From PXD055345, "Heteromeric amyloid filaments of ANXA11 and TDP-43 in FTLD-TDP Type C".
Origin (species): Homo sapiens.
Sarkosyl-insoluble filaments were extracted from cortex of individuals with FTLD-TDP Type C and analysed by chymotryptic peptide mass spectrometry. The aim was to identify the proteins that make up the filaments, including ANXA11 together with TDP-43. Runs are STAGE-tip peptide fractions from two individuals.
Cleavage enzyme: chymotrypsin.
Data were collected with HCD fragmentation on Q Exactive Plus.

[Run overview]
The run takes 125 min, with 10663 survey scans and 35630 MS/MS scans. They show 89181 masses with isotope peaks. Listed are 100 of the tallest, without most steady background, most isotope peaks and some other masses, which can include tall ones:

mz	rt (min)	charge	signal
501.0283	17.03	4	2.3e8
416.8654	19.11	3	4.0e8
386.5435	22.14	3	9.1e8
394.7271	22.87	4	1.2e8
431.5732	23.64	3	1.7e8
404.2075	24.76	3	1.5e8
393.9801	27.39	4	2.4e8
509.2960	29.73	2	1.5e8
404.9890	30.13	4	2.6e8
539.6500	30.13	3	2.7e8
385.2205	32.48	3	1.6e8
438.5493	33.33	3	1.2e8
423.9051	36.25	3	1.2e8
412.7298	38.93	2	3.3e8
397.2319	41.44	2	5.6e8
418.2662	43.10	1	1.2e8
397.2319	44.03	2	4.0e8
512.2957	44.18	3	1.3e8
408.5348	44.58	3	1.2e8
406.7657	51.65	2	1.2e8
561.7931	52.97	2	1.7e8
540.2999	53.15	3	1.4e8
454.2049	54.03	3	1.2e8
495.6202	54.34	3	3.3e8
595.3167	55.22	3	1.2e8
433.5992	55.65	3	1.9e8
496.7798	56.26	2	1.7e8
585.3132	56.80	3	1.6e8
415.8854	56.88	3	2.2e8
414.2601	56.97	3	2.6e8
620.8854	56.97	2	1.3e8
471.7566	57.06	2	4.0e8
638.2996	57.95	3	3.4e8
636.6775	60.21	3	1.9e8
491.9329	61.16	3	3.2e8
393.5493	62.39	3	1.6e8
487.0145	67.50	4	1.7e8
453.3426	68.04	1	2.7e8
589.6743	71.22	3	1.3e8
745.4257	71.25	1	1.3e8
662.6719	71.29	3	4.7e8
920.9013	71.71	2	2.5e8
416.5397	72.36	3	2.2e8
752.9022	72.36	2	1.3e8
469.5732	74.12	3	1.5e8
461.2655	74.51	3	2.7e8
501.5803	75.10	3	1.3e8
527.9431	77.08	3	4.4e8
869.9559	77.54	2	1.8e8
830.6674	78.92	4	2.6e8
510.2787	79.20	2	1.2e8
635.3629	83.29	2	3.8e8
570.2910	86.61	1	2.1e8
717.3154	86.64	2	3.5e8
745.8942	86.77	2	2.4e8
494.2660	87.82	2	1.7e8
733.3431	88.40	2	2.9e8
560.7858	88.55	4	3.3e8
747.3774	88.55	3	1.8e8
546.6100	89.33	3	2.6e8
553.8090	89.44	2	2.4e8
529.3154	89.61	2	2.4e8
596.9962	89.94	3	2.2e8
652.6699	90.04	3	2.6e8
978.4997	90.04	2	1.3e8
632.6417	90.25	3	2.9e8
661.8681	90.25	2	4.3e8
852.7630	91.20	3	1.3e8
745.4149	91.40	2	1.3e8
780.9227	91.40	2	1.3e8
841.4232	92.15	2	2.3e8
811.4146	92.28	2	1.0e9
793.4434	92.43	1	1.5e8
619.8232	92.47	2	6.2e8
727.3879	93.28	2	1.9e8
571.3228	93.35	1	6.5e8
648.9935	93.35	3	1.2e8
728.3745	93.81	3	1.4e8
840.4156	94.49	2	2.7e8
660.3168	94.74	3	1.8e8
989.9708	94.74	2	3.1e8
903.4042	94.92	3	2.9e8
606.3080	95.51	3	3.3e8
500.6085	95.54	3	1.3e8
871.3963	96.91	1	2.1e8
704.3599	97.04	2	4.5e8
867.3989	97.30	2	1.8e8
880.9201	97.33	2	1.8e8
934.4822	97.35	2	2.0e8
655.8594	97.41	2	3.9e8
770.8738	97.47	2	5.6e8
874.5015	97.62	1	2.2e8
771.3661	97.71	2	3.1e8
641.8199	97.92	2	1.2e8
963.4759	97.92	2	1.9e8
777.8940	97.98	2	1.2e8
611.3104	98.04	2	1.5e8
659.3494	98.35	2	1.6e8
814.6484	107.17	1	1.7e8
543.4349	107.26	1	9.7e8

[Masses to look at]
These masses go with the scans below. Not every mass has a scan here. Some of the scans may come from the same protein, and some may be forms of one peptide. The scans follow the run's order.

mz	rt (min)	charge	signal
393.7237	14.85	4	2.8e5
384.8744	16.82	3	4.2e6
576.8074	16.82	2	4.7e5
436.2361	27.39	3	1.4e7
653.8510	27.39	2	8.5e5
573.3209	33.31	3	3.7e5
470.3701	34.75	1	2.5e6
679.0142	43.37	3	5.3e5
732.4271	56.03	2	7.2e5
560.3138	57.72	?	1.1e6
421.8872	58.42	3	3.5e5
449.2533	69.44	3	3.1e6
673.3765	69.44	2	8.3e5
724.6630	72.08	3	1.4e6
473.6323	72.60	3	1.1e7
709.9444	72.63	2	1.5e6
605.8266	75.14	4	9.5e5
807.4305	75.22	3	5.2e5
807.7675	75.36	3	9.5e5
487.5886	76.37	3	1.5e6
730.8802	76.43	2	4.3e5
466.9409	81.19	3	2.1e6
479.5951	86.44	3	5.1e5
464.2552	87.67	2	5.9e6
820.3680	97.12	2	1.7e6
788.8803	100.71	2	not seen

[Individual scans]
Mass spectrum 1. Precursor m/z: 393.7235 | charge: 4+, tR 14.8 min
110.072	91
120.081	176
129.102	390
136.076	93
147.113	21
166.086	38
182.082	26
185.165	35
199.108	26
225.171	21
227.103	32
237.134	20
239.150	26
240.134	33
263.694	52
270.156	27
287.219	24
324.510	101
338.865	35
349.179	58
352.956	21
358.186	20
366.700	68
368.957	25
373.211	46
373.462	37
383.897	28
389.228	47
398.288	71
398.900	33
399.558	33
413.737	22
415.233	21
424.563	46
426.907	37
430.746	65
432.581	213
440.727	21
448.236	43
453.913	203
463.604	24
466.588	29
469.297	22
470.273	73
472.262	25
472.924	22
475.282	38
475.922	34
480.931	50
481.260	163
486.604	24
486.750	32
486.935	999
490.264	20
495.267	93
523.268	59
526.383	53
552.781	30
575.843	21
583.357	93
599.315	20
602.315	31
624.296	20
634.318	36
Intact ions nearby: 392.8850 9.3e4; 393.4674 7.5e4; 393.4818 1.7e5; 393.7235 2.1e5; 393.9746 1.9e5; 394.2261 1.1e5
Peptide: LVRVDEKHRRTY
Confidence in the match: very high, 98%
Close rivals: none in contention
Interpreted peaks: y11³⁺ at 486.935 | y10³⁺ at 453.913 | b5 at 583.357 | y7²⁺ at 495.267 | imm(Y) at 136.076 | imm(H) at 110.072 | int(VRVD) at 470.273 | y5²⁺ at 366.700 | y6²⁺ at 430.746 | a2 at 185.165 | y7-NH3²⁺ at 486.750 | y9²⁺ at 602.315 | y8²⁺ at 552.781 | y1 at 182.082 | y5-NH3²⁺ at 358.186

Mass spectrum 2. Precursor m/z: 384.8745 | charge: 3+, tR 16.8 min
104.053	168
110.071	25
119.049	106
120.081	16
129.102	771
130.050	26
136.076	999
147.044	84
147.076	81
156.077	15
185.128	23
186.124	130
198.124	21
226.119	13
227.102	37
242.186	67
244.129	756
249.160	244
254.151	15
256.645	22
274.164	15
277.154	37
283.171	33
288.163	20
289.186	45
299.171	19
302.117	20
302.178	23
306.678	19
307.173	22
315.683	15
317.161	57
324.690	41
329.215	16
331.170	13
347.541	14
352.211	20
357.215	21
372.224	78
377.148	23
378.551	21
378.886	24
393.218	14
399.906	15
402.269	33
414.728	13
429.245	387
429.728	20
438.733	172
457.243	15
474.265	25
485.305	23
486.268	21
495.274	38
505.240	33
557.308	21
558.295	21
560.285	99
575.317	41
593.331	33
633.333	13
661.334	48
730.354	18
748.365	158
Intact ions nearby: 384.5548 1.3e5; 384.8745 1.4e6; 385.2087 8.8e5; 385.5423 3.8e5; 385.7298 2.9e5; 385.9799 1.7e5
Peptide: YIKSTMGKPQ
Confidence in the match: very high, 99%
Close rivals: none in contention
Interpreted peaks: imm(Y) at 136.076 | y2 at 244.129 | y4 at 429.245 | a2 at 249.160 | y8²⁺ at 438.733 | imm(M) at 104.053 | y7 at 748.365 | int(GK) at 186.124 | y5 at 560.285 | y1 at 147.076 | y3 at 372.224 | int(IK) at 242.186 | y6 at 661.334 | b5-H2O at 575.317 | y9²⁺ at 495.274 | y2-NH3 at 227.102 | b2 at 277.154 | b5 at 593.331 | y1-NH3 at 130.050 | int(STMG) at 377.148 | y9-H2O²⁺ at 486.268 | y8-H2O²⁺ at 429.728 | b5-H2O²⁺ at 288.163 | y7-H2O at 730.354 | y6²⁺ at 331.170 | y2-H2O at 226.119

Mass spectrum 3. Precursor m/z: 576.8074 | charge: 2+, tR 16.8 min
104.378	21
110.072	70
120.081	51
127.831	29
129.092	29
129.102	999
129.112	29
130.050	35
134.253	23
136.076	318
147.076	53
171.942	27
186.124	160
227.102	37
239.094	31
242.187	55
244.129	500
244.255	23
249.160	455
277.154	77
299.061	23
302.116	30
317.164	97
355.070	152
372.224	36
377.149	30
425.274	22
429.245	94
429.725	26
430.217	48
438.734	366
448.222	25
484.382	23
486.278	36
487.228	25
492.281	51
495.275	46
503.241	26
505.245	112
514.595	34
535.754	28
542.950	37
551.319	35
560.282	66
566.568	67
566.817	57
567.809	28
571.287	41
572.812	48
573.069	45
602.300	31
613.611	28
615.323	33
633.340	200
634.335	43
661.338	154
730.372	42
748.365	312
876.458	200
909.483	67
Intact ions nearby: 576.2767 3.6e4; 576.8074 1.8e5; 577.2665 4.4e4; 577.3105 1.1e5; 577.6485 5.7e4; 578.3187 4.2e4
Same neutral mass as scan 2, at another charge and at about the same time. The peaks in common include scan 2's y2, y3, y4, y5, y6, y7, y8²⁺ and y9²⁺.
Peptide: YIKSTMGKPQ
Confidence in the match: very high, 99%
Close rivals: none in contention
Interpreted peaks: y2 at 244.129 | a2 at 249.160 | y8²⁺ at 438.734 | imm(Y) at 136.076 | y7 at 748.365 | y8 at 876.458 | int(GK) at 186.124 | y6 at 661.338 | int(MGK) at 317.164 | y4 at 429.245 | b2 at 277.154 | b8 at 909.483 | y5 at 560.282 | int(IK) at 242.187 | y1 at 147.076 | b4 at 492.281 | y8-NH3²⁺ at 430.217 | y9²⁺ at 495.275 | y2-NH3 at 227.102 | y3 at 372.224 | y1-NH3 at 130.050 | int(STMG) at 377.149 | y8-H2O²⁺ at 429.725 | int(KSTM) at 448.222

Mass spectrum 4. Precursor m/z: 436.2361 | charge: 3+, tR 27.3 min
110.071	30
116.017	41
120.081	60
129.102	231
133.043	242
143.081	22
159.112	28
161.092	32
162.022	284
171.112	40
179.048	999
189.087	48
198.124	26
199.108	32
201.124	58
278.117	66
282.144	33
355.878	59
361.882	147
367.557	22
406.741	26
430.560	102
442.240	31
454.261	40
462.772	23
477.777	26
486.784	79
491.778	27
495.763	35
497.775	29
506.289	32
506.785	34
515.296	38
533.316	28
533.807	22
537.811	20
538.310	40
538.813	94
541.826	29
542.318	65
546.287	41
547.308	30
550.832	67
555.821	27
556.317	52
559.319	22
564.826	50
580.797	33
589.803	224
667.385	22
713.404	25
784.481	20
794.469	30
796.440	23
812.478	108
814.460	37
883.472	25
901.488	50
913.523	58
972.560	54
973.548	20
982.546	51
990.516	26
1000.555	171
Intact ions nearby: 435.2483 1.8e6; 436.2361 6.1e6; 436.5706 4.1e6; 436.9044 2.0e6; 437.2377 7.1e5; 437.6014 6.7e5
Peptide: KSTPRPKFSVC[Carbamidomethyl]
Confidence in the match: very high, 99%
Close rivals: none in contention
Interpreted peaks: y1 at 179.048 | imm(C(cam)) at 133.043 | y10²⁺ at 589.803 | precursor-NH3³⁺ at 430.560 | y2 at 278.117 | imm(F) at 120.081 | b10-NH3²⁺ at 556.317 | b10²⁺ at 564.826 | int(ST) at 189.087 | y9²⁺ at 546.287 | b9²⁺ at 515.296 | y8²⁺ at 495.763 | b9-NH3²⁺ at 506.785 | y10-H2O²⁺ at 580.797 | b9-H2O²⁺ at 506.289 | int(ST-CO) at 161.092 | b2-NH3 at 199.108 | int(STPR) at 442.240 | b10-H2O²⁺ at 555.821 | y8 at 990.516 | b2-H2O at 198.124 | int(PRPKFS) at 713.404 | b8-H2O²⁺ at 462.772 | b6 at 667.385 | int(PKFSV) at 559.319

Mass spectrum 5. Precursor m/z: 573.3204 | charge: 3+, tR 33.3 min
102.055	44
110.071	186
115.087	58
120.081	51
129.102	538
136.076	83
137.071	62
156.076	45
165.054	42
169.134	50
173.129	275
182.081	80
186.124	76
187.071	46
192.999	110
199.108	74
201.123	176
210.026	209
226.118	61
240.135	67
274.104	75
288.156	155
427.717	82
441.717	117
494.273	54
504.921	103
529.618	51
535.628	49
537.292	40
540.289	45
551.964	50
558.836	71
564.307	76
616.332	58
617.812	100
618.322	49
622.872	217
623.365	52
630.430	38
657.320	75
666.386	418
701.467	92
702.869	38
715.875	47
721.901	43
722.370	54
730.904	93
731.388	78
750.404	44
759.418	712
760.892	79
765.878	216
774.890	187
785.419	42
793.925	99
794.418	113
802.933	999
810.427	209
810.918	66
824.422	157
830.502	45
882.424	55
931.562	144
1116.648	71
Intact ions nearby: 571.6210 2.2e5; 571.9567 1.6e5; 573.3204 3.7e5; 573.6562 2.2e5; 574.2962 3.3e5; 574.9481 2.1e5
Peptide: ISGESGAGKTEATKRLL
Confidence in the match: very high, 99%
Close rivals: none in contention
Interpreted peaks: y16²⁺ at 802.933 | y15²⁺ at 759.418 | y13²⁺ at 666.386 | a2 at 173.129 | y12²⁺ at 622.872 | b2 at 201.123 | y8 at 931.562 | y16-NH3²⁺ at 794.418 | b16²⁺ at 793.925 | y14²⁺ at 730.904 | y6 at 701.467 | int(GK) at 186.124 | int(SGE) at 274.104 | y10²⁺ at 558.836 | b3-H2O at 240.135 | y16³⁺ at 535.628 | int(GE) at 187.071 | y7 at 830.502 | y15-H2O²⁺ at 750.404 | imm(E) at 102.055 | y14-H2O²⁺ at 721.901 | b16-NH3²⁺ at 785.419 | y5 at 630.430

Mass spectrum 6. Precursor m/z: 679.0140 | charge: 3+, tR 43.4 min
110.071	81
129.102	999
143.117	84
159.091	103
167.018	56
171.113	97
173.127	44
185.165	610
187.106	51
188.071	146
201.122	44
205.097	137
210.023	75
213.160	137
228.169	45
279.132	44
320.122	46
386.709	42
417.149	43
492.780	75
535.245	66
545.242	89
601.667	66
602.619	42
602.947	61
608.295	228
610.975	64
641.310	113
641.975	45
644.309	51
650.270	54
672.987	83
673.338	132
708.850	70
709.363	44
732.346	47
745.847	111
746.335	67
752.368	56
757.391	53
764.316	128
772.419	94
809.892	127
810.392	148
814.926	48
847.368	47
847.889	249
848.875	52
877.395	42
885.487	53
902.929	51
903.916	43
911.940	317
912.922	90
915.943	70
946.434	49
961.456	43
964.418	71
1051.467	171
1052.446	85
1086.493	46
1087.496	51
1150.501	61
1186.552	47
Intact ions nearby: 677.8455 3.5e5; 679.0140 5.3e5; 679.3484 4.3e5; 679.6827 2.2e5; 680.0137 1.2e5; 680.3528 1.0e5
Peptide: LVKGQC[Carbamidomethyl]AKVSSINDKSDW
Confidence in the match: very high, 99%
Close rivals: none in contention
Interpreted peaks: a2 at 185.165 | y16²⁺ at 911.940 | y15²⁺ at 847.889 | y9 at 1051.467 | y14-H2O²⁺ at 810.392 | y1 at 205.097 | b2 at 213.160 | precursor-NH3³⁺ at 673.338 | y6 at 764.316 | y17³⁺ at 641.310 | imm(W) at 159.091 | b9²⁺ at 492.780 | y8 at 964.418 | y13-H2O²⁺ at 746.335 | y4 at 535.245 | y5 at 650.270 | b8 at 885.487 | b7 at 757.391 | int(VS) at 187.106 | y16-H2O²⁺ at 902.929 | y8-H2O at 946.434 | b15²⁺ at 814.926 | y2 at 320.122 | int(VK) at 228.169 | int(SI-CO) at 173.127 | int(SI) at 201.122 | y17²⁺ at 961.456 | int(GQC[Carbamidomethyl]A) at 417.149 | y7 at 877.395

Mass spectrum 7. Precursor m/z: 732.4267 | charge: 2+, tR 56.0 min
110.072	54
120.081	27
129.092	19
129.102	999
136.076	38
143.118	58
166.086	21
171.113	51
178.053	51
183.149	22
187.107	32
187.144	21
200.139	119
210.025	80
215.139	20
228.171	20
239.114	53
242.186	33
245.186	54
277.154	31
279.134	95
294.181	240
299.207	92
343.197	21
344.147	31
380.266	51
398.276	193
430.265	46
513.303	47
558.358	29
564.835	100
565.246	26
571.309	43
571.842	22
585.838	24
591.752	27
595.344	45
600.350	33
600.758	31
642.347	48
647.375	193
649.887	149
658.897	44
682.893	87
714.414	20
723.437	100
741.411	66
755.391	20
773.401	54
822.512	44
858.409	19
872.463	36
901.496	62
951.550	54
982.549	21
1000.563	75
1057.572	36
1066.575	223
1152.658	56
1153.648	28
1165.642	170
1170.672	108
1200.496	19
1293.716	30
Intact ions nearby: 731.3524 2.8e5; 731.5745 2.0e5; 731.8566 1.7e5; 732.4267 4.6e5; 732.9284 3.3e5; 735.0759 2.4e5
Peptide: VAKVDEVKSTIKF
Confidence in the match: very high, 99%
Close rivals: none in contention
Interpreted peaks: y2 at 294.181 | y9 at 1066.575 | y11²⁺ at 647.375 | b4 at 398.276 | y10 at 1165.642 | b12²⁺ at 649.887 | int(AK) at 200.139 | b11 at 1170.672 | y6 at 723.437 | b3 at 299.207 | y12²⁺ at 682.893 | b7 at 741.411 | a2 at 143.118 | b11-H2O at 1152.658 | y8 at 951.550 | b4-H2O at 380.266 | b2 at 171.113 | b6 at 642.347 | b5 at 513.303 | int(KSTI) at 430.265 | y5 at 595.344 | y7 at 822.512 | int(IK) at 242.186 | int(VDE) at 344.147 | y2-NH3 at 277.154 | b11-NH3 at 1153.648 | imm(F) at 120.081 | b11²⁺ at 585.838 | int(TI-CO) at 187.144 | y1 at 166.086 | int(KVD) at 343.197 | int(TI) at 215.139 | int(KV) at 228.171

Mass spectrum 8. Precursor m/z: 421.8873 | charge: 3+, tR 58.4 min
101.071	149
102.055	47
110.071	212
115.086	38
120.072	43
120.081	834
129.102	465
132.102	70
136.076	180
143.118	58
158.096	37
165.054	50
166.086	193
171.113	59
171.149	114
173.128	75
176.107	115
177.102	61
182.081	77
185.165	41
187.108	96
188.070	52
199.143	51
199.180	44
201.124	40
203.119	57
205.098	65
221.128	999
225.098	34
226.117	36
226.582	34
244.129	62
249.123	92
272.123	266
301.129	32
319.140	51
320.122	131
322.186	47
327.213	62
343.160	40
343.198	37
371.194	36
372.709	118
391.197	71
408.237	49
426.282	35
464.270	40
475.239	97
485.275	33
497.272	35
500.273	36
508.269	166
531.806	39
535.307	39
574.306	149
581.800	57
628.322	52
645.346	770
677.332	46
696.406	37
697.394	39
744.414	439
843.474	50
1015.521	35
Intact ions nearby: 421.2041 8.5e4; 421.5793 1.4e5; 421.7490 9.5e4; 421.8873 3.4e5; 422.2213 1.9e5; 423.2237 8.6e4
Peptide: TFGDVVAVRHY
Confidence in the match: very high, 99%
Close rivals: none in contention
Interpreted peaks: a2 at 221.128 | imm(F) at 120.081 | y5 at 645.346 | y6 at 744.414 | int(GDV) at 272.123 | imm(H) at 110.071 | imm(Y) at 136.076 | y9²⁺ at 508.269 | y4 at 574.306 | int(FGD) at 320.122 | y6²⁺ at 372.709 | int(VV-CO) at 171.149 | y3 at 475.239 | b2 at 249.123 | y1 at 182.081 | int(FG) at 205.098 | int(AVR) at 327.213 | int(FG-CO) at 177.102 | int(VA) at 171.113 | int(VA-CO) at 143.118 | y10²⁺ at 581.800 | y5-NH3 at 628.322 | int(VV) at 199.143 | y2 at 319.140 | y7 at 843.474 | int(AVRH) at 464.270 | int(GDVV) at 371.194 | int(VAVR) at 426.282 | y9 at 1015.521 | y2-H2O at 301.129

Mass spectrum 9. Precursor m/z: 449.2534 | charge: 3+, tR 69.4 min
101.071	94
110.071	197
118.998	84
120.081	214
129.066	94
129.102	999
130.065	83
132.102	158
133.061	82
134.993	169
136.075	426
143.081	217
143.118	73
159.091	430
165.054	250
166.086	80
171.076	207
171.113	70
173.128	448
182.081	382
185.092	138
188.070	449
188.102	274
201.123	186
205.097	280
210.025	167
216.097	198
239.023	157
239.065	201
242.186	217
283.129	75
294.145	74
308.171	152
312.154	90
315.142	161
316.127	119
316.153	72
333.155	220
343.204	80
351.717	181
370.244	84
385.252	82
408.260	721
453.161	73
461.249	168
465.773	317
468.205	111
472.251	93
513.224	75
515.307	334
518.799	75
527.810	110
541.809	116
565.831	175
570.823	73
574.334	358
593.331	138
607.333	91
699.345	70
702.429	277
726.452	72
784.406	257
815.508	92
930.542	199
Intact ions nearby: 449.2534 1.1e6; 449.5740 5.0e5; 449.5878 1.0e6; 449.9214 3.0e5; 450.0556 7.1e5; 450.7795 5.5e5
Peptide: NTTVDIKLKQW
Confidence in the match: very high, 99%
Close rivals: none in contention
Interpreted peaks: y6²⁺ at 408.260 | imm(W) at 159.091 | y4 at 574.334 | y8²⁺ at 515.307 | y7²⁺ at 465.773 | y1 at 205.097 | y5 at 702.429 | a2 at 188.102 | y2 at 333.155 | y7 at 930.542 | b2 at 216.097 | y5²⁺ at 351.717 | y9²⁺ at 565.831 | y3 at 461.249 | y2-H2O at 315.142 | y2-NH3 at 316.127 | imm(Q) at 101.071 | y6 at 815.508 | int(LKQ) at 370.244 | y5-NH3²⁺ at 343.204

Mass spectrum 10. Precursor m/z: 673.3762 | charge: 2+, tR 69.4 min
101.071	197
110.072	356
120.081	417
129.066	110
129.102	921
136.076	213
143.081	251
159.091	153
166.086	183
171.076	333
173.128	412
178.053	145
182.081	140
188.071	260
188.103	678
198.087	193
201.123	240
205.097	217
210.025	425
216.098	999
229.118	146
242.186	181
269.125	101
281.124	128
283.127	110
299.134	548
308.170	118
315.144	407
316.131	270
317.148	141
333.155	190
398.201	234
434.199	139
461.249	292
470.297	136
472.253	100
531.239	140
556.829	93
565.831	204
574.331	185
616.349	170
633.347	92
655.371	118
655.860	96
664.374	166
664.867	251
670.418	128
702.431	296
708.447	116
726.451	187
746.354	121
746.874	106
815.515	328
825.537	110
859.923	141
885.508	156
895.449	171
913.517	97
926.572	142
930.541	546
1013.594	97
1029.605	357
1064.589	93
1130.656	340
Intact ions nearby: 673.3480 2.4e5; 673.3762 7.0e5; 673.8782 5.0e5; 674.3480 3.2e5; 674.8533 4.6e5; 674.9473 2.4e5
Same neutral mass as scan 9, in a different charge state and at about the same time. Shared peaks include that scan's y1, y2, y3, y4, y5, y6, y7 and y9²⁺.
Peptide: NTTVDIKLKQW
Confidence in the match: very high, 99%
Close rivals: none in contention
Interpreted peaks: b2 at 216.098 | a2 at 188.103 | b3-H2O at 299.134 | y7 at 930.541 | int(TV-CO) at 173.128 | y2-H2O at 315.144 | y8 at 1029.605 | y9 at 1130.656 | y6 at 815.515 | y5 at 702.431 | y3 at 461.249 | y2-NH3 at 316.131 | precursor-NH3²⁺ at 664.867 | int(TV) at 201.123 | b4-H2O at 398.201 | y1 at 205.097 | y9²⁺ at 565.831 | imm(Q) at 101.071 | b2-H2O at 198.087 | y2 at 333.155 | y4 at 574.331 | int(IK) at 242.186 | y10²⁺ at 616.349 | precursor-H2O²⁺ at 664.374 | b8 at 885.508 | imm(W) at 159.091 | int(DI) at 229.118 | b3 at 317.148 | b5 at 531.239 | int(DIKL) at 470.297 | b9 at 1013.594 | y7-NH3 at 913.517 | y9-H2O²⁺ at 556.829

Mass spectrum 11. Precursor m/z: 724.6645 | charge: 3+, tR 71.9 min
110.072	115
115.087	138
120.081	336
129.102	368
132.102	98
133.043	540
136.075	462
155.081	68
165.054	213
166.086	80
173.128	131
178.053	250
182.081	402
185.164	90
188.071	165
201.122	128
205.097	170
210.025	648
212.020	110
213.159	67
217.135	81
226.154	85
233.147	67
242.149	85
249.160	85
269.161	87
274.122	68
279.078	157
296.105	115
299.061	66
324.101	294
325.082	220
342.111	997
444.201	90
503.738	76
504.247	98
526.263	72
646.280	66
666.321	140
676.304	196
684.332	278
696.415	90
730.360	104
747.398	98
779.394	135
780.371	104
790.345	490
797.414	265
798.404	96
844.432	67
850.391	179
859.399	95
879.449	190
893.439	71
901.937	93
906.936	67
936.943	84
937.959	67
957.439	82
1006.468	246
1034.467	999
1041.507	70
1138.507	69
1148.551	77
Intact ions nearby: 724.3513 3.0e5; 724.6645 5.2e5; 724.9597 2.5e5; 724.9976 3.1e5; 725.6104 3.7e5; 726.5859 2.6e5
Peptide: AFERGDNPFPKNADGTIC[Carbamidomethyl]Y
Confidence in the match: very high, 99%
Close rivals: none in contention
Interpreted peaks: b9 at 1034.467 | y2 at 342.111 | imm(C(cam)) at 133.043 | b7 at 790.345 | imm(Y) at 136.075 | y1 at 182.081 | imm(F) at 120.081 | y2-H2O at 324.101 | a9 at 1006.468 | b6 at 676.304 | b16-H2O²⁺ at 850.391 | b14²⁺ at 780.371 | b16²⁺ at 859.399 | b8²⁺ at 444.201 | int(PKNAD) at 526.263 | y10 at 1138.507 | b17-H2O²⁺ at 906.936

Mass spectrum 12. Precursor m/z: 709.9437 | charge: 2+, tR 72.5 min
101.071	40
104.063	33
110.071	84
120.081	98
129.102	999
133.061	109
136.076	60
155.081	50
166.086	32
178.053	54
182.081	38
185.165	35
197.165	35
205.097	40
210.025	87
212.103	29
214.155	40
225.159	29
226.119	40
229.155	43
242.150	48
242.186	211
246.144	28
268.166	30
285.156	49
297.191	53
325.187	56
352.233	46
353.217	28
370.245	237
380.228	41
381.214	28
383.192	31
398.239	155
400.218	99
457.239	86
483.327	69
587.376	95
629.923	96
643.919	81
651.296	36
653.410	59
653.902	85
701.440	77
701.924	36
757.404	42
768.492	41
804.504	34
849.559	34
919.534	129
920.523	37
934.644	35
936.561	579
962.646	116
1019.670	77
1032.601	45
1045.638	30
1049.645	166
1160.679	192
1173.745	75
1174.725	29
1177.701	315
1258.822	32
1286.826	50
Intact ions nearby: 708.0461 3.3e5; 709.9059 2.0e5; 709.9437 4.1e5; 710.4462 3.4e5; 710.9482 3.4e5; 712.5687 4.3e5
Peptide: IKQIPRILGPGLN
Confidence in the match: very high, 99%
Close rivals: none in contention
Interpreted peaks: y9 at 936.561 | y11 at 1177.701 | b3 at 370.245 | b2 at 242.186 | y11-NH3 at 1160.679 | y10 at 1049.645 | y9-NH3 at 919.534 | b8 at 962.646 | y1 at 133.061 | y4 at 400.218 | b11²⁺ at 587.376 | y5 at 457.239 | b12²⁺ at 643.919 | b9 at 1019.670 | b11 at 1173.745 | b4 at 483.327 | int(LGPG) at 325.187 | b12 at 1286.826 | int(GP) at 155.081 | y3-H2O at 285.156 | int(QI) at 242.150 | b3-H2O at 352.233 | int(QI-CO) at 214.155 | imm(Q) at 101.071 | b7 at 849.559 | y4-NH3 at 383.192 | int(LGP) at 268.166 | int(GPG) at 212.103 | b2-NH3 at 225.159 | b3-NH3 at 353.217 | y2 at 246.144

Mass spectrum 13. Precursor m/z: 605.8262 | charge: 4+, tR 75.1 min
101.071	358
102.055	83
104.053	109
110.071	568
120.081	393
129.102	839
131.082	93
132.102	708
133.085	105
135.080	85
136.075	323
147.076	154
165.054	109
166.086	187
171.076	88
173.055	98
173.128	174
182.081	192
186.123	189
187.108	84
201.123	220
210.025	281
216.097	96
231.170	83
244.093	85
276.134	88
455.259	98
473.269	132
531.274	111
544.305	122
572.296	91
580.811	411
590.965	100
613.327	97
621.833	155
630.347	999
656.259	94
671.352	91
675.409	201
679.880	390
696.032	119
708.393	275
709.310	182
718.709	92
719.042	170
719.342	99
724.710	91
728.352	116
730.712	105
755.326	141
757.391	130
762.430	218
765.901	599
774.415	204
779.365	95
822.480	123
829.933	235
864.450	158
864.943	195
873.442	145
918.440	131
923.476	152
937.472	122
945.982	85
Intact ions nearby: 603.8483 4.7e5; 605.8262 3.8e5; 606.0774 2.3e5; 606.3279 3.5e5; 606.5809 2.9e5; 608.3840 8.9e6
Peptide: NTQDHLPRVVVVGDQSAGKTSVL
Confidence in the match: very high, 99%
Close rivals: none in contention
Interpreted peaks: b11²⁺ at 630.347 | y1 at 132.102 | b14²⁺ at 765.901 | imm(H) at 110.071 | b10²⁺ at 580.811 | b12²⁺ at 679.880 | imm(Q) at 101.071 | b13²⁺ at 708.393 | b15²⁺ at 829.933 | y8 at 762.430 | y7 at 675.409 | b16-NH3²⁺ at 864.943 | int(GK) at 186.123 | b16-H2O²⁺ at 864.450 | b11-NH3²⁺ at 621.833 | b16²⁺ at 873.442 | b14-NH3²⁺ at 757.391 | b18²⁺ at 937.472 | b9²⁺ at 531.274 | b21³⁺ at 730.712 | int(GD) at 173.055 | b2 at 216.097 | b10-NH3²⁺ at 572.296 | int(QD) at 244.093 | int(SV) at 187.108 | y2 at 231.170

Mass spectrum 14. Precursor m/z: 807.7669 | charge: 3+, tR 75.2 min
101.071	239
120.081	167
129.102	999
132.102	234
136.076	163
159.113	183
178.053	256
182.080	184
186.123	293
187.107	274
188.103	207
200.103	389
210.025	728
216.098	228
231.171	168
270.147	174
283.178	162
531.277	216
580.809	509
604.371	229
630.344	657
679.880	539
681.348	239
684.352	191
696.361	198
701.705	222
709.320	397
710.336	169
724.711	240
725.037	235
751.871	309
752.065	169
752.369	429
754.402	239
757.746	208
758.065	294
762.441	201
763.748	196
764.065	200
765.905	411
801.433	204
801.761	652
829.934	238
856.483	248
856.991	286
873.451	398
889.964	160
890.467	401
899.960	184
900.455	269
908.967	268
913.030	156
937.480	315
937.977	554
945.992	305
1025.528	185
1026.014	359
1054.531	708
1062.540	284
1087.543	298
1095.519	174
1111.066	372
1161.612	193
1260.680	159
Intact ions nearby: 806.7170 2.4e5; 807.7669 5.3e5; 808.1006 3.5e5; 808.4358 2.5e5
Peptide: NTQDHLPRVVVVGDQSAGKTSVL selected as M+1
Confidence in the match: very high, 99%
Close rivals: none in contention
Interpreted peaks: b11²⁺ at 630.344 | precursor-NH3³⁺ at 801.761 | b18²⁺ M+1 at 937.977 | b12²⁺ at 679.880 | b10²⁺ at 580.809 | b14²⁺ at 765.905 | b16²⁺ at 873.451 | b6 at 709.320 | b18²⁺ at 937.480 | y17²⁺ M+1 at 856.991 | y11 at 1062.540 | b17-NH3²⁺ at 900.455 | b17²⁺ at 908.967 | y17²⁺ at 856.483 | imm(Q) at 101.071 | b15²⁺ at 829.934 | y1 at 132.102 | y6 at 604.371 | b2 at 216.098 | b9²⁺ at 531.277 | a2 at 188.103 | precursor-H2O³⁺ at 801.433 | y8 at 762.441 | y12 at 1161.612 | b17-H2O²⁺ at 899.960 | y2 at 231.171 | y13 at 1260.680 | y18²⁺ at 913.030

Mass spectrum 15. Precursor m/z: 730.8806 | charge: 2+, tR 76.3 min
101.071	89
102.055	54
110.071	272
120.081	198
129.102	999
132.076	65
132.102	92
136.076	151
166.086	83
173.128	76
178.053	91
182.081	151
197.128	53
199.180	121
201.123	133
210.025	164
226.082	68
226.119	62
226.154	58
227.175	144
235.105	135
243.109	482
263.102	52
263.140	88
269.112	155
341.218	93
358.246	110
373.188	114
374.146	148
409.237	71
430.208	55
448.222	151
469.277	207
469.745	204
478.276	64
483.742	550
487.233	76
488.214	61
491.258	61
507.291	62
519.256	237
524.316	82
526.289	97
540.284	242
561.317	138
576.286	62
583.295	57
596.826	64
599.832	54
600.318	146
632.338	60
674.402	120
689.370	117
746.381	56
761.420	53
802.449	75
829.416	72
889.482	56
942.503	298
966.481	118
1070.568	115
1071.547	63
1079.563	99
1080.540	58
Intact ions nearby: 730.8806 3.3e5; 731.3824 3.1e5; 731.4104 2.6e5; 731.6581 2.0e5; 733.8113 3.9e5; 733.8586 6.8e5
Peptide: DFKGAPVGGHILSY
Confidence in the match: very high, 99%
Close rivals: none in contention
Interpreted peaks: b10²⁺ at 483.742 | y9 at 942.503 | imm(H) at 110.071 | b11²⁺ at 540.284 | b5 at 519.256 | imm(F) at 120.081 | y2 at 269.112 | y1 at 182.081 | b4 at 448.222 | imm(Y) at 136.076 | int(IL) at 227.175 | int(PVGGHI) at 561.317 | a2 at 235.105 | int(LS) at 201.123 | int(IL-CO) at 199.180 | b10 at 966.481 | y11 at 1070.568 | b3-H2O at 373.188 | b11 at 1079.563 | int(LS-CO) at 173.128 | b9 at 829.416 | b12²⁺ at 596.826 | int(GAP) at 226.119 | a5 at 491.258 | y5 at 632.338 | y7 at 746.381 | b4-H2O at 430.208 | y12²⁺ at 599.832 | int(PV) at 197.128 | b2 at 263.102

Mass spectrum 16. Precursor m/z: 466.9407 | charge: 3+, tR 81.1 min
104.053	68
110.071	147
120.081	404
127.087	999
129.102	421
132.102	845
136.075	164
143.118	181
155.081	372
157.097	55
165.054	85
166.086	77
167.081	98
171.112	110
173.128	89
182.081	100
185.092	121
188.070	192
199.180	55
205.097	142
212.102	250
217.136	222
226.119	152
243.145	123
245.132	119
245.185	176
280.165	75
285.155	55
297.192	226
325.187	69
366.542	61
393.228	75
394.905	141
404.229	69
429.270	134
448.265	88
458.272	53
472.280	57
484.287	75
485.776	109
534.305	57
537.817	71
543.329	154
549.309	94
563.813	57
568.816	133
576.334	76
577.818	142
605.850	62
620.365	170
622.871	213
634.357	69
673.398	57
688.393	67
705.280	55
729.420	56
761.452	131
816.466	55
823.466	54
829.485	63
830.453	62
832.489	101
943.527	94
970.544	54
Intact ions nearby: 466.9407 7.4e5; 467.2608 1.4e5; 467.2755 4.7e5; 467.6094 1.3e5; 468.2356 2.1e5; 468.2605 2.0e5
Peptide: GPGLNKAGKFPSLL
Confidence in the match: very high, 99%
Close rivals: none in contention
Interpreted peaks: a2 at 127.087 | y1 at 132.102 | imm(F) at 120.081 | b2 at 155.081 | b3 at 212.102 | a4 at 297.192 | y12²⁺ at 622.871 | int(GL-CO) at 143.118 | y2 at 245.185 | b12²⁺ at 577.818 | y4 at 429.270 | b12-H2O²⁺ at 568.816 | y7 at 761.452 | int(NK) at 243.145 | int(PS) at 185.092 | int(GL) at 171.112 | b10²⁺ at 485.776 | y8 at 832.489 | int(PS-H2O) at 167.081 | b6-H2O at 549.309 | y5 at 576.334 | y10²⁺ at 537.817 | b13²⁺ at 634.357 | b4 at 325.187 | int(AGKF) at 404.229 | b11²⁺ at 534.305 | y9-NH3²⁺ at 472.280 | int(PS-CO) at 157.097 | int(GLN) at 285.155 | b10 at 970.544

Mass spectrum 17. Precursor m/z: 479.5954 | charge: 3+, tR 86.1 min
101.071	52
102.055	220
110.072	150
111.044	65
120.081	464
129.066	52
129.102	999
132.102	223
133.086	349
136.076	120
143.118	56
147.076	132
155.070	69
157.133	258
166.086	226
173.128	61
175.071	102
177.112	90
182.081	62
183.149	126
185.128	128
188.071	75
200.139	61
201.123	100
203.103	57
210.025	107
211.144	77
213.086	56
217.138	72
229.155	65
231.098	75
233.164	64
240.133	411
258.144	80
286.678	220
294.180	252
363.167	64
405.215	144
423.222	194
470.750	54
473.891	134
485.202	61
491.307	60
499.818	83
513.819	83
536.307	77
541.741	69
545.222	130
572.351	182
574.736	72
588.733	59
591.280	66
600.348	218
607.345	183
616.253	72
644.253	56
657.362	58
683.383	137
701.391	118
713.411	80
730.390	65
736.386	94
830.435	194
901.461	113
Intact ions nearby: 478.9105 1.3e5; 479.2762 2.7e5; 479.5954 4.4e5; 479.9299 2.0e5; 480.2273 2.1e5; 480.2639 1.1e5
Peptide: SSLRGVTEAIEKF
Confidence in the match: very high, 99%
Close rivals: none in contention
Interpreted peaks: imm(F) at 120.081 | int(GVT-H2O) at 240.133 | y2 at 294.180 | y1 at 166.086 | imm(E) at 102.055 | b6 at 600.348 | b8 at 830.435 | y3 at 423.222 | y5 at 607.345 | a6 at 572.351 | y3-H2O at 405.215 | b7-H2O at 683.383 | a2 at 147.076 | b7 at 701.391 | b9 at 901.461 | b2 at 175.071 | y6 at 736.386 | int(GVT) at 258.144 | y4 at 536.307

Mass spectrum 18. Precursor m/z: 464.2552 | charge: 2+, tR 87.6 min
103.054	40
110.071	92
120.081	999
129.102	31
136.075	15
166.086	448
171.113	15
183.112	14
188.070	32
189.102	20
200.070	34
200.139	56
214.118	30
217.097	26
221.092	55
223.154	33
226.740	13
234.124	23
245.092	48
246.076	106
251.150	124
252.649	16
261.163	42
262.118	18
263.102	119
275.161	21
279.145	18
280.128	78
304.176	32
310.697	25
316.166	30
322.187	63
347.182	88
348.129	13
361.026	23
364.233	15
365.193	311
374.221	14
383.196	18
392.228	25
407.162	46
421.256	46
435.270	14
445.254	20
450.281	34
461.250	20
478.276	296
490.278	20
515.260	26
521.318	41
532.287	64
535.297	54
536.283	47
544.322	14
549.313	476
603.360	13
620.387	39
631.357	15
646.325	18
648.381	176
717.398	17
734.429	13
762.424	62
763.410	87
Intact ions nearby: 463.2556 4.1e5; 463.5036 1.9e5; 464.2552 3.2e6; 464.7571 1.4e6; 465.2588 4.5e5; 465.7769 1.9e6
Peptide: NIHLAVNF
Confidence in the match: high, 95%
Close rivals: none in contention
Interpreted peaks: imm(F) at 120.081 | b5 at 549.313 | y1 at 166.086 | b3 at 365.193 | b4 at 478.276 | b6 at 648.381 | int(IH) at 251.150 | y2-NH3 at 263.102 | imm(H) at 110.071 | b3-H2O at 347.182 | y2 at 280.128 | b5-NH3 at 532.287 | int(HLA) at 322.187 | b7 at 762.424 | a2 at 200.139 | int(HLAV) at 421.256 | a5 at 521.318 | a6 at 620.387 | a4 at 450.281 | int(IH-CO) at 223.154 | int(VN) at 214.118 | b5²⁺ at 275.161 | b4-NH3 at 461.250 | y2-H2O at 262.118 | int(IHL) at 364.233 | b6-NH3 at 631.357 | int(AV) at 171.113 | int(IHLA) at 435.270 | a7 at 734.429

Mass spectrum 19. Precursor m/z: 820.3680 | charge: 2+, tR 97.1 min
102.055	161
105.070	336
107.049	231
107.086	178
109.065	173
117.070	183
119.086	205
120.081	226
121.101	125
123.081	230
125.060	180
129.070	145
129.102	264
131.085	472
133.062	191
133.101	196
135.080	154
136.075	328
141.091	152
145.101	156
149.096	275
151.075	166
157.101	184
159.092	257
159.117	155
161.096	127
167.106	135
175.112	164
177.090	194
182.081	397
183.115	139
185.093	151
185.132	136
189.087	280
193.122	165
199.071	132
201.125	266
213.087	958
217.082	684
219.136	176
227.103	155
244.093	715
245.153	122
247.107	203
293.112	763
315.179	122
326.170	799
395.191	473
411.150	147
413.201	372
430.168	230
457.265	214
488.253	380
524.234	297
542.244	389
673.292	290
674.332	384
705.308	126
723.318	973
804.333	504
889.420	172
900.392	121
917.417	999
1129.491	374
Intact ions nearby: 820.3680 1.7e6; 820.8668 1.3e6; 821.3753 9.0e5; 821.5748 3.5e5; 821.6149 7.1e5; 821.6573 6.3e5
Peptide: DQWKDMIPDLSEY
Confidence in the match: very high, 99%
Close rivals: none in contention
Interpreted peaks: b7 at 917.417 | y6 at 723.318 | int(IPD) at 326.170 | y2-H2O at 293.112 | b2 at 244.093 | b6 at 804.333 | y1 at 182.081 | int(PDLSE) at 542.244 | int(KDMI) at 488.253 | b9 at 1129.491 | int(PDLS) at 413.201 | imm(Y) at 136.075 | b5 at 673.292 | imm(W) at 159.092 | b3 at 430.168 | a7 at 889.420 | imm(E) at 102.055 | y6-H2O at 705.308 | b7-NH3 at 900.392

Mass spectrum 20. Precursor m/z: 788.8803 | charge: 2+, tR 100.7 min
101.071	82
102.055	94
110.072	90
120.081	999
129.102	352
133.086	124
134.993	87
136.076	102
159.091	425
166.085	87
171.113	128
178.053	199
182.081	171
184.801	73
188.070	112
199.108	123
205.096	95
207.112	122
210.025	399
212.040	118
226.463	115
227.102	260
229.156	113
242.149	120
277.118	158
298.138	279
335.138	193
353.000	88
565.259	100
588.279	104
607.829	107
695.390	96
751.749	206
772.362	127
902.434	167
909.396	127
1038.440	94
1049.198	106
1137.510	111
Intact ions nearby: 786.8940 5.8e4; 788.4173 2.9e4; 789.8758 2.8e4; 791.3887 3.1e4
Peptide: no peptide assigned

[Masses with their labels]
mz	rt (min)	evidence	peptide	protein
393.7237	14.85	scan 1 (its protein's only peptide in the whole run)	LVRVDEKHRRTY	HMGCS1 (rests on one peptide)
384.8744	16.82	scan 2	YIKSTMGKPQ	RPL10A
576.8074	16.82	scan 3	YIKSTMGKPQ	RPL10A
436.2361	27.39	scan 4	KSTPRPKFSVC[Carbamidomethyl]	RPL10A
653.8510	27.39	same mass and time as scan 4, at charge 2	KSTPRPKFSVC[Carbamidomethyl]	RPL10A
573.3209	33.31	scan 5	ISGESGAGKTEATKRLL	MYO1C
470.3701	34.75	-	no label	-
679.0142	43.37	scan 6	LVKGQC[Carbamidomethyl]AKVSSINDKSDW	MYO1C
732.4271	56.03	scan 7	VAKVDEVKSTIKF	RPL10A
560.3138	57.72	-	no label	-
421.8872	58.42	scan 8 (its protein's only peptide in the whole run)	TFGDVVAVRHY	FABP7 (rests on one peptide)
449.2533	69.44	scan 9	NTTVDIKLKQW	OPA1
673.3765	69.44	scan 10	NTTVDIKLKQW	OPA1
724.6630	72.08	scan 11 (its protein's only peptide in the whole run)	AFERGDNPFPKNADGTIC[Carbamidomethyl]Y	AKR1A1 (rests on one peptide)
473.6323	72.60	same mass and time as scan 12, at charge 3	IKQIPRILGPGLN	RPL10A
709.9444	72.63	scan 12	IKQIPRILGPGLN	RPL10A
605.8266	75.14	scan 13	NTQDHLPRVVVVGDQSAGKTSVL	OPA1
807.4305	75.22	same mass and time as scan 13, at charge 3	NTQDHLPRVVVVGDQSAGKTSVL	OPA1
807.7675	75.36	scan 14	NTQDHLPRVVVVGDQSAGKTSVL selected as M+1	OPA1
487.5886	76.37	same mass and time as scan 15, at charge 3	DFKGAPVGGHILSY	MYO1C
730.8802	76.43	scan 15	DFKGAPVGGHILSY	MYO1C
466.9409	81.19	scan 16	GPGLNKAGKFPSLL	RPL10A
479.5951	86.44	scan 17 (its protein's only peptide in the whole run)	SSLRGVTEAIEKF	CLASP1 (rests on one peptide)
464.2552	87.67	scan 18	NIHLAVNF	RPL10A
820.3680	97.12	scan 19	DQWKDMIPDLSEY	OPA1
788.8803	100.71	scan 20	no label	-

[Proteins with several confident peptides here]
- Scans 2, 3, 4, 7, 12, 16 and 18: 6 peptides of Large ribosomal subunit protein uL1 (RPL10A, P62906). These scans cover residues 56-66, 117-138, 145-157, 182-189 and 205-214 of its 217 residues.
- Scans 5, 6 and 15: 3 peptides of Unconventional myosin-Ic (MYO1C, O00159). These scans cover residues 138-154, 207-220 and 267-284 of its 1063 residues.
- Scans 9, 10, 13, 14 and 19: 3 peptides of Dynamin-like GTPase OPA1, mitochondrial (OPA1, O60313). These scans cover residues 120-132, 283-305 and 650-660 of its 960 residues.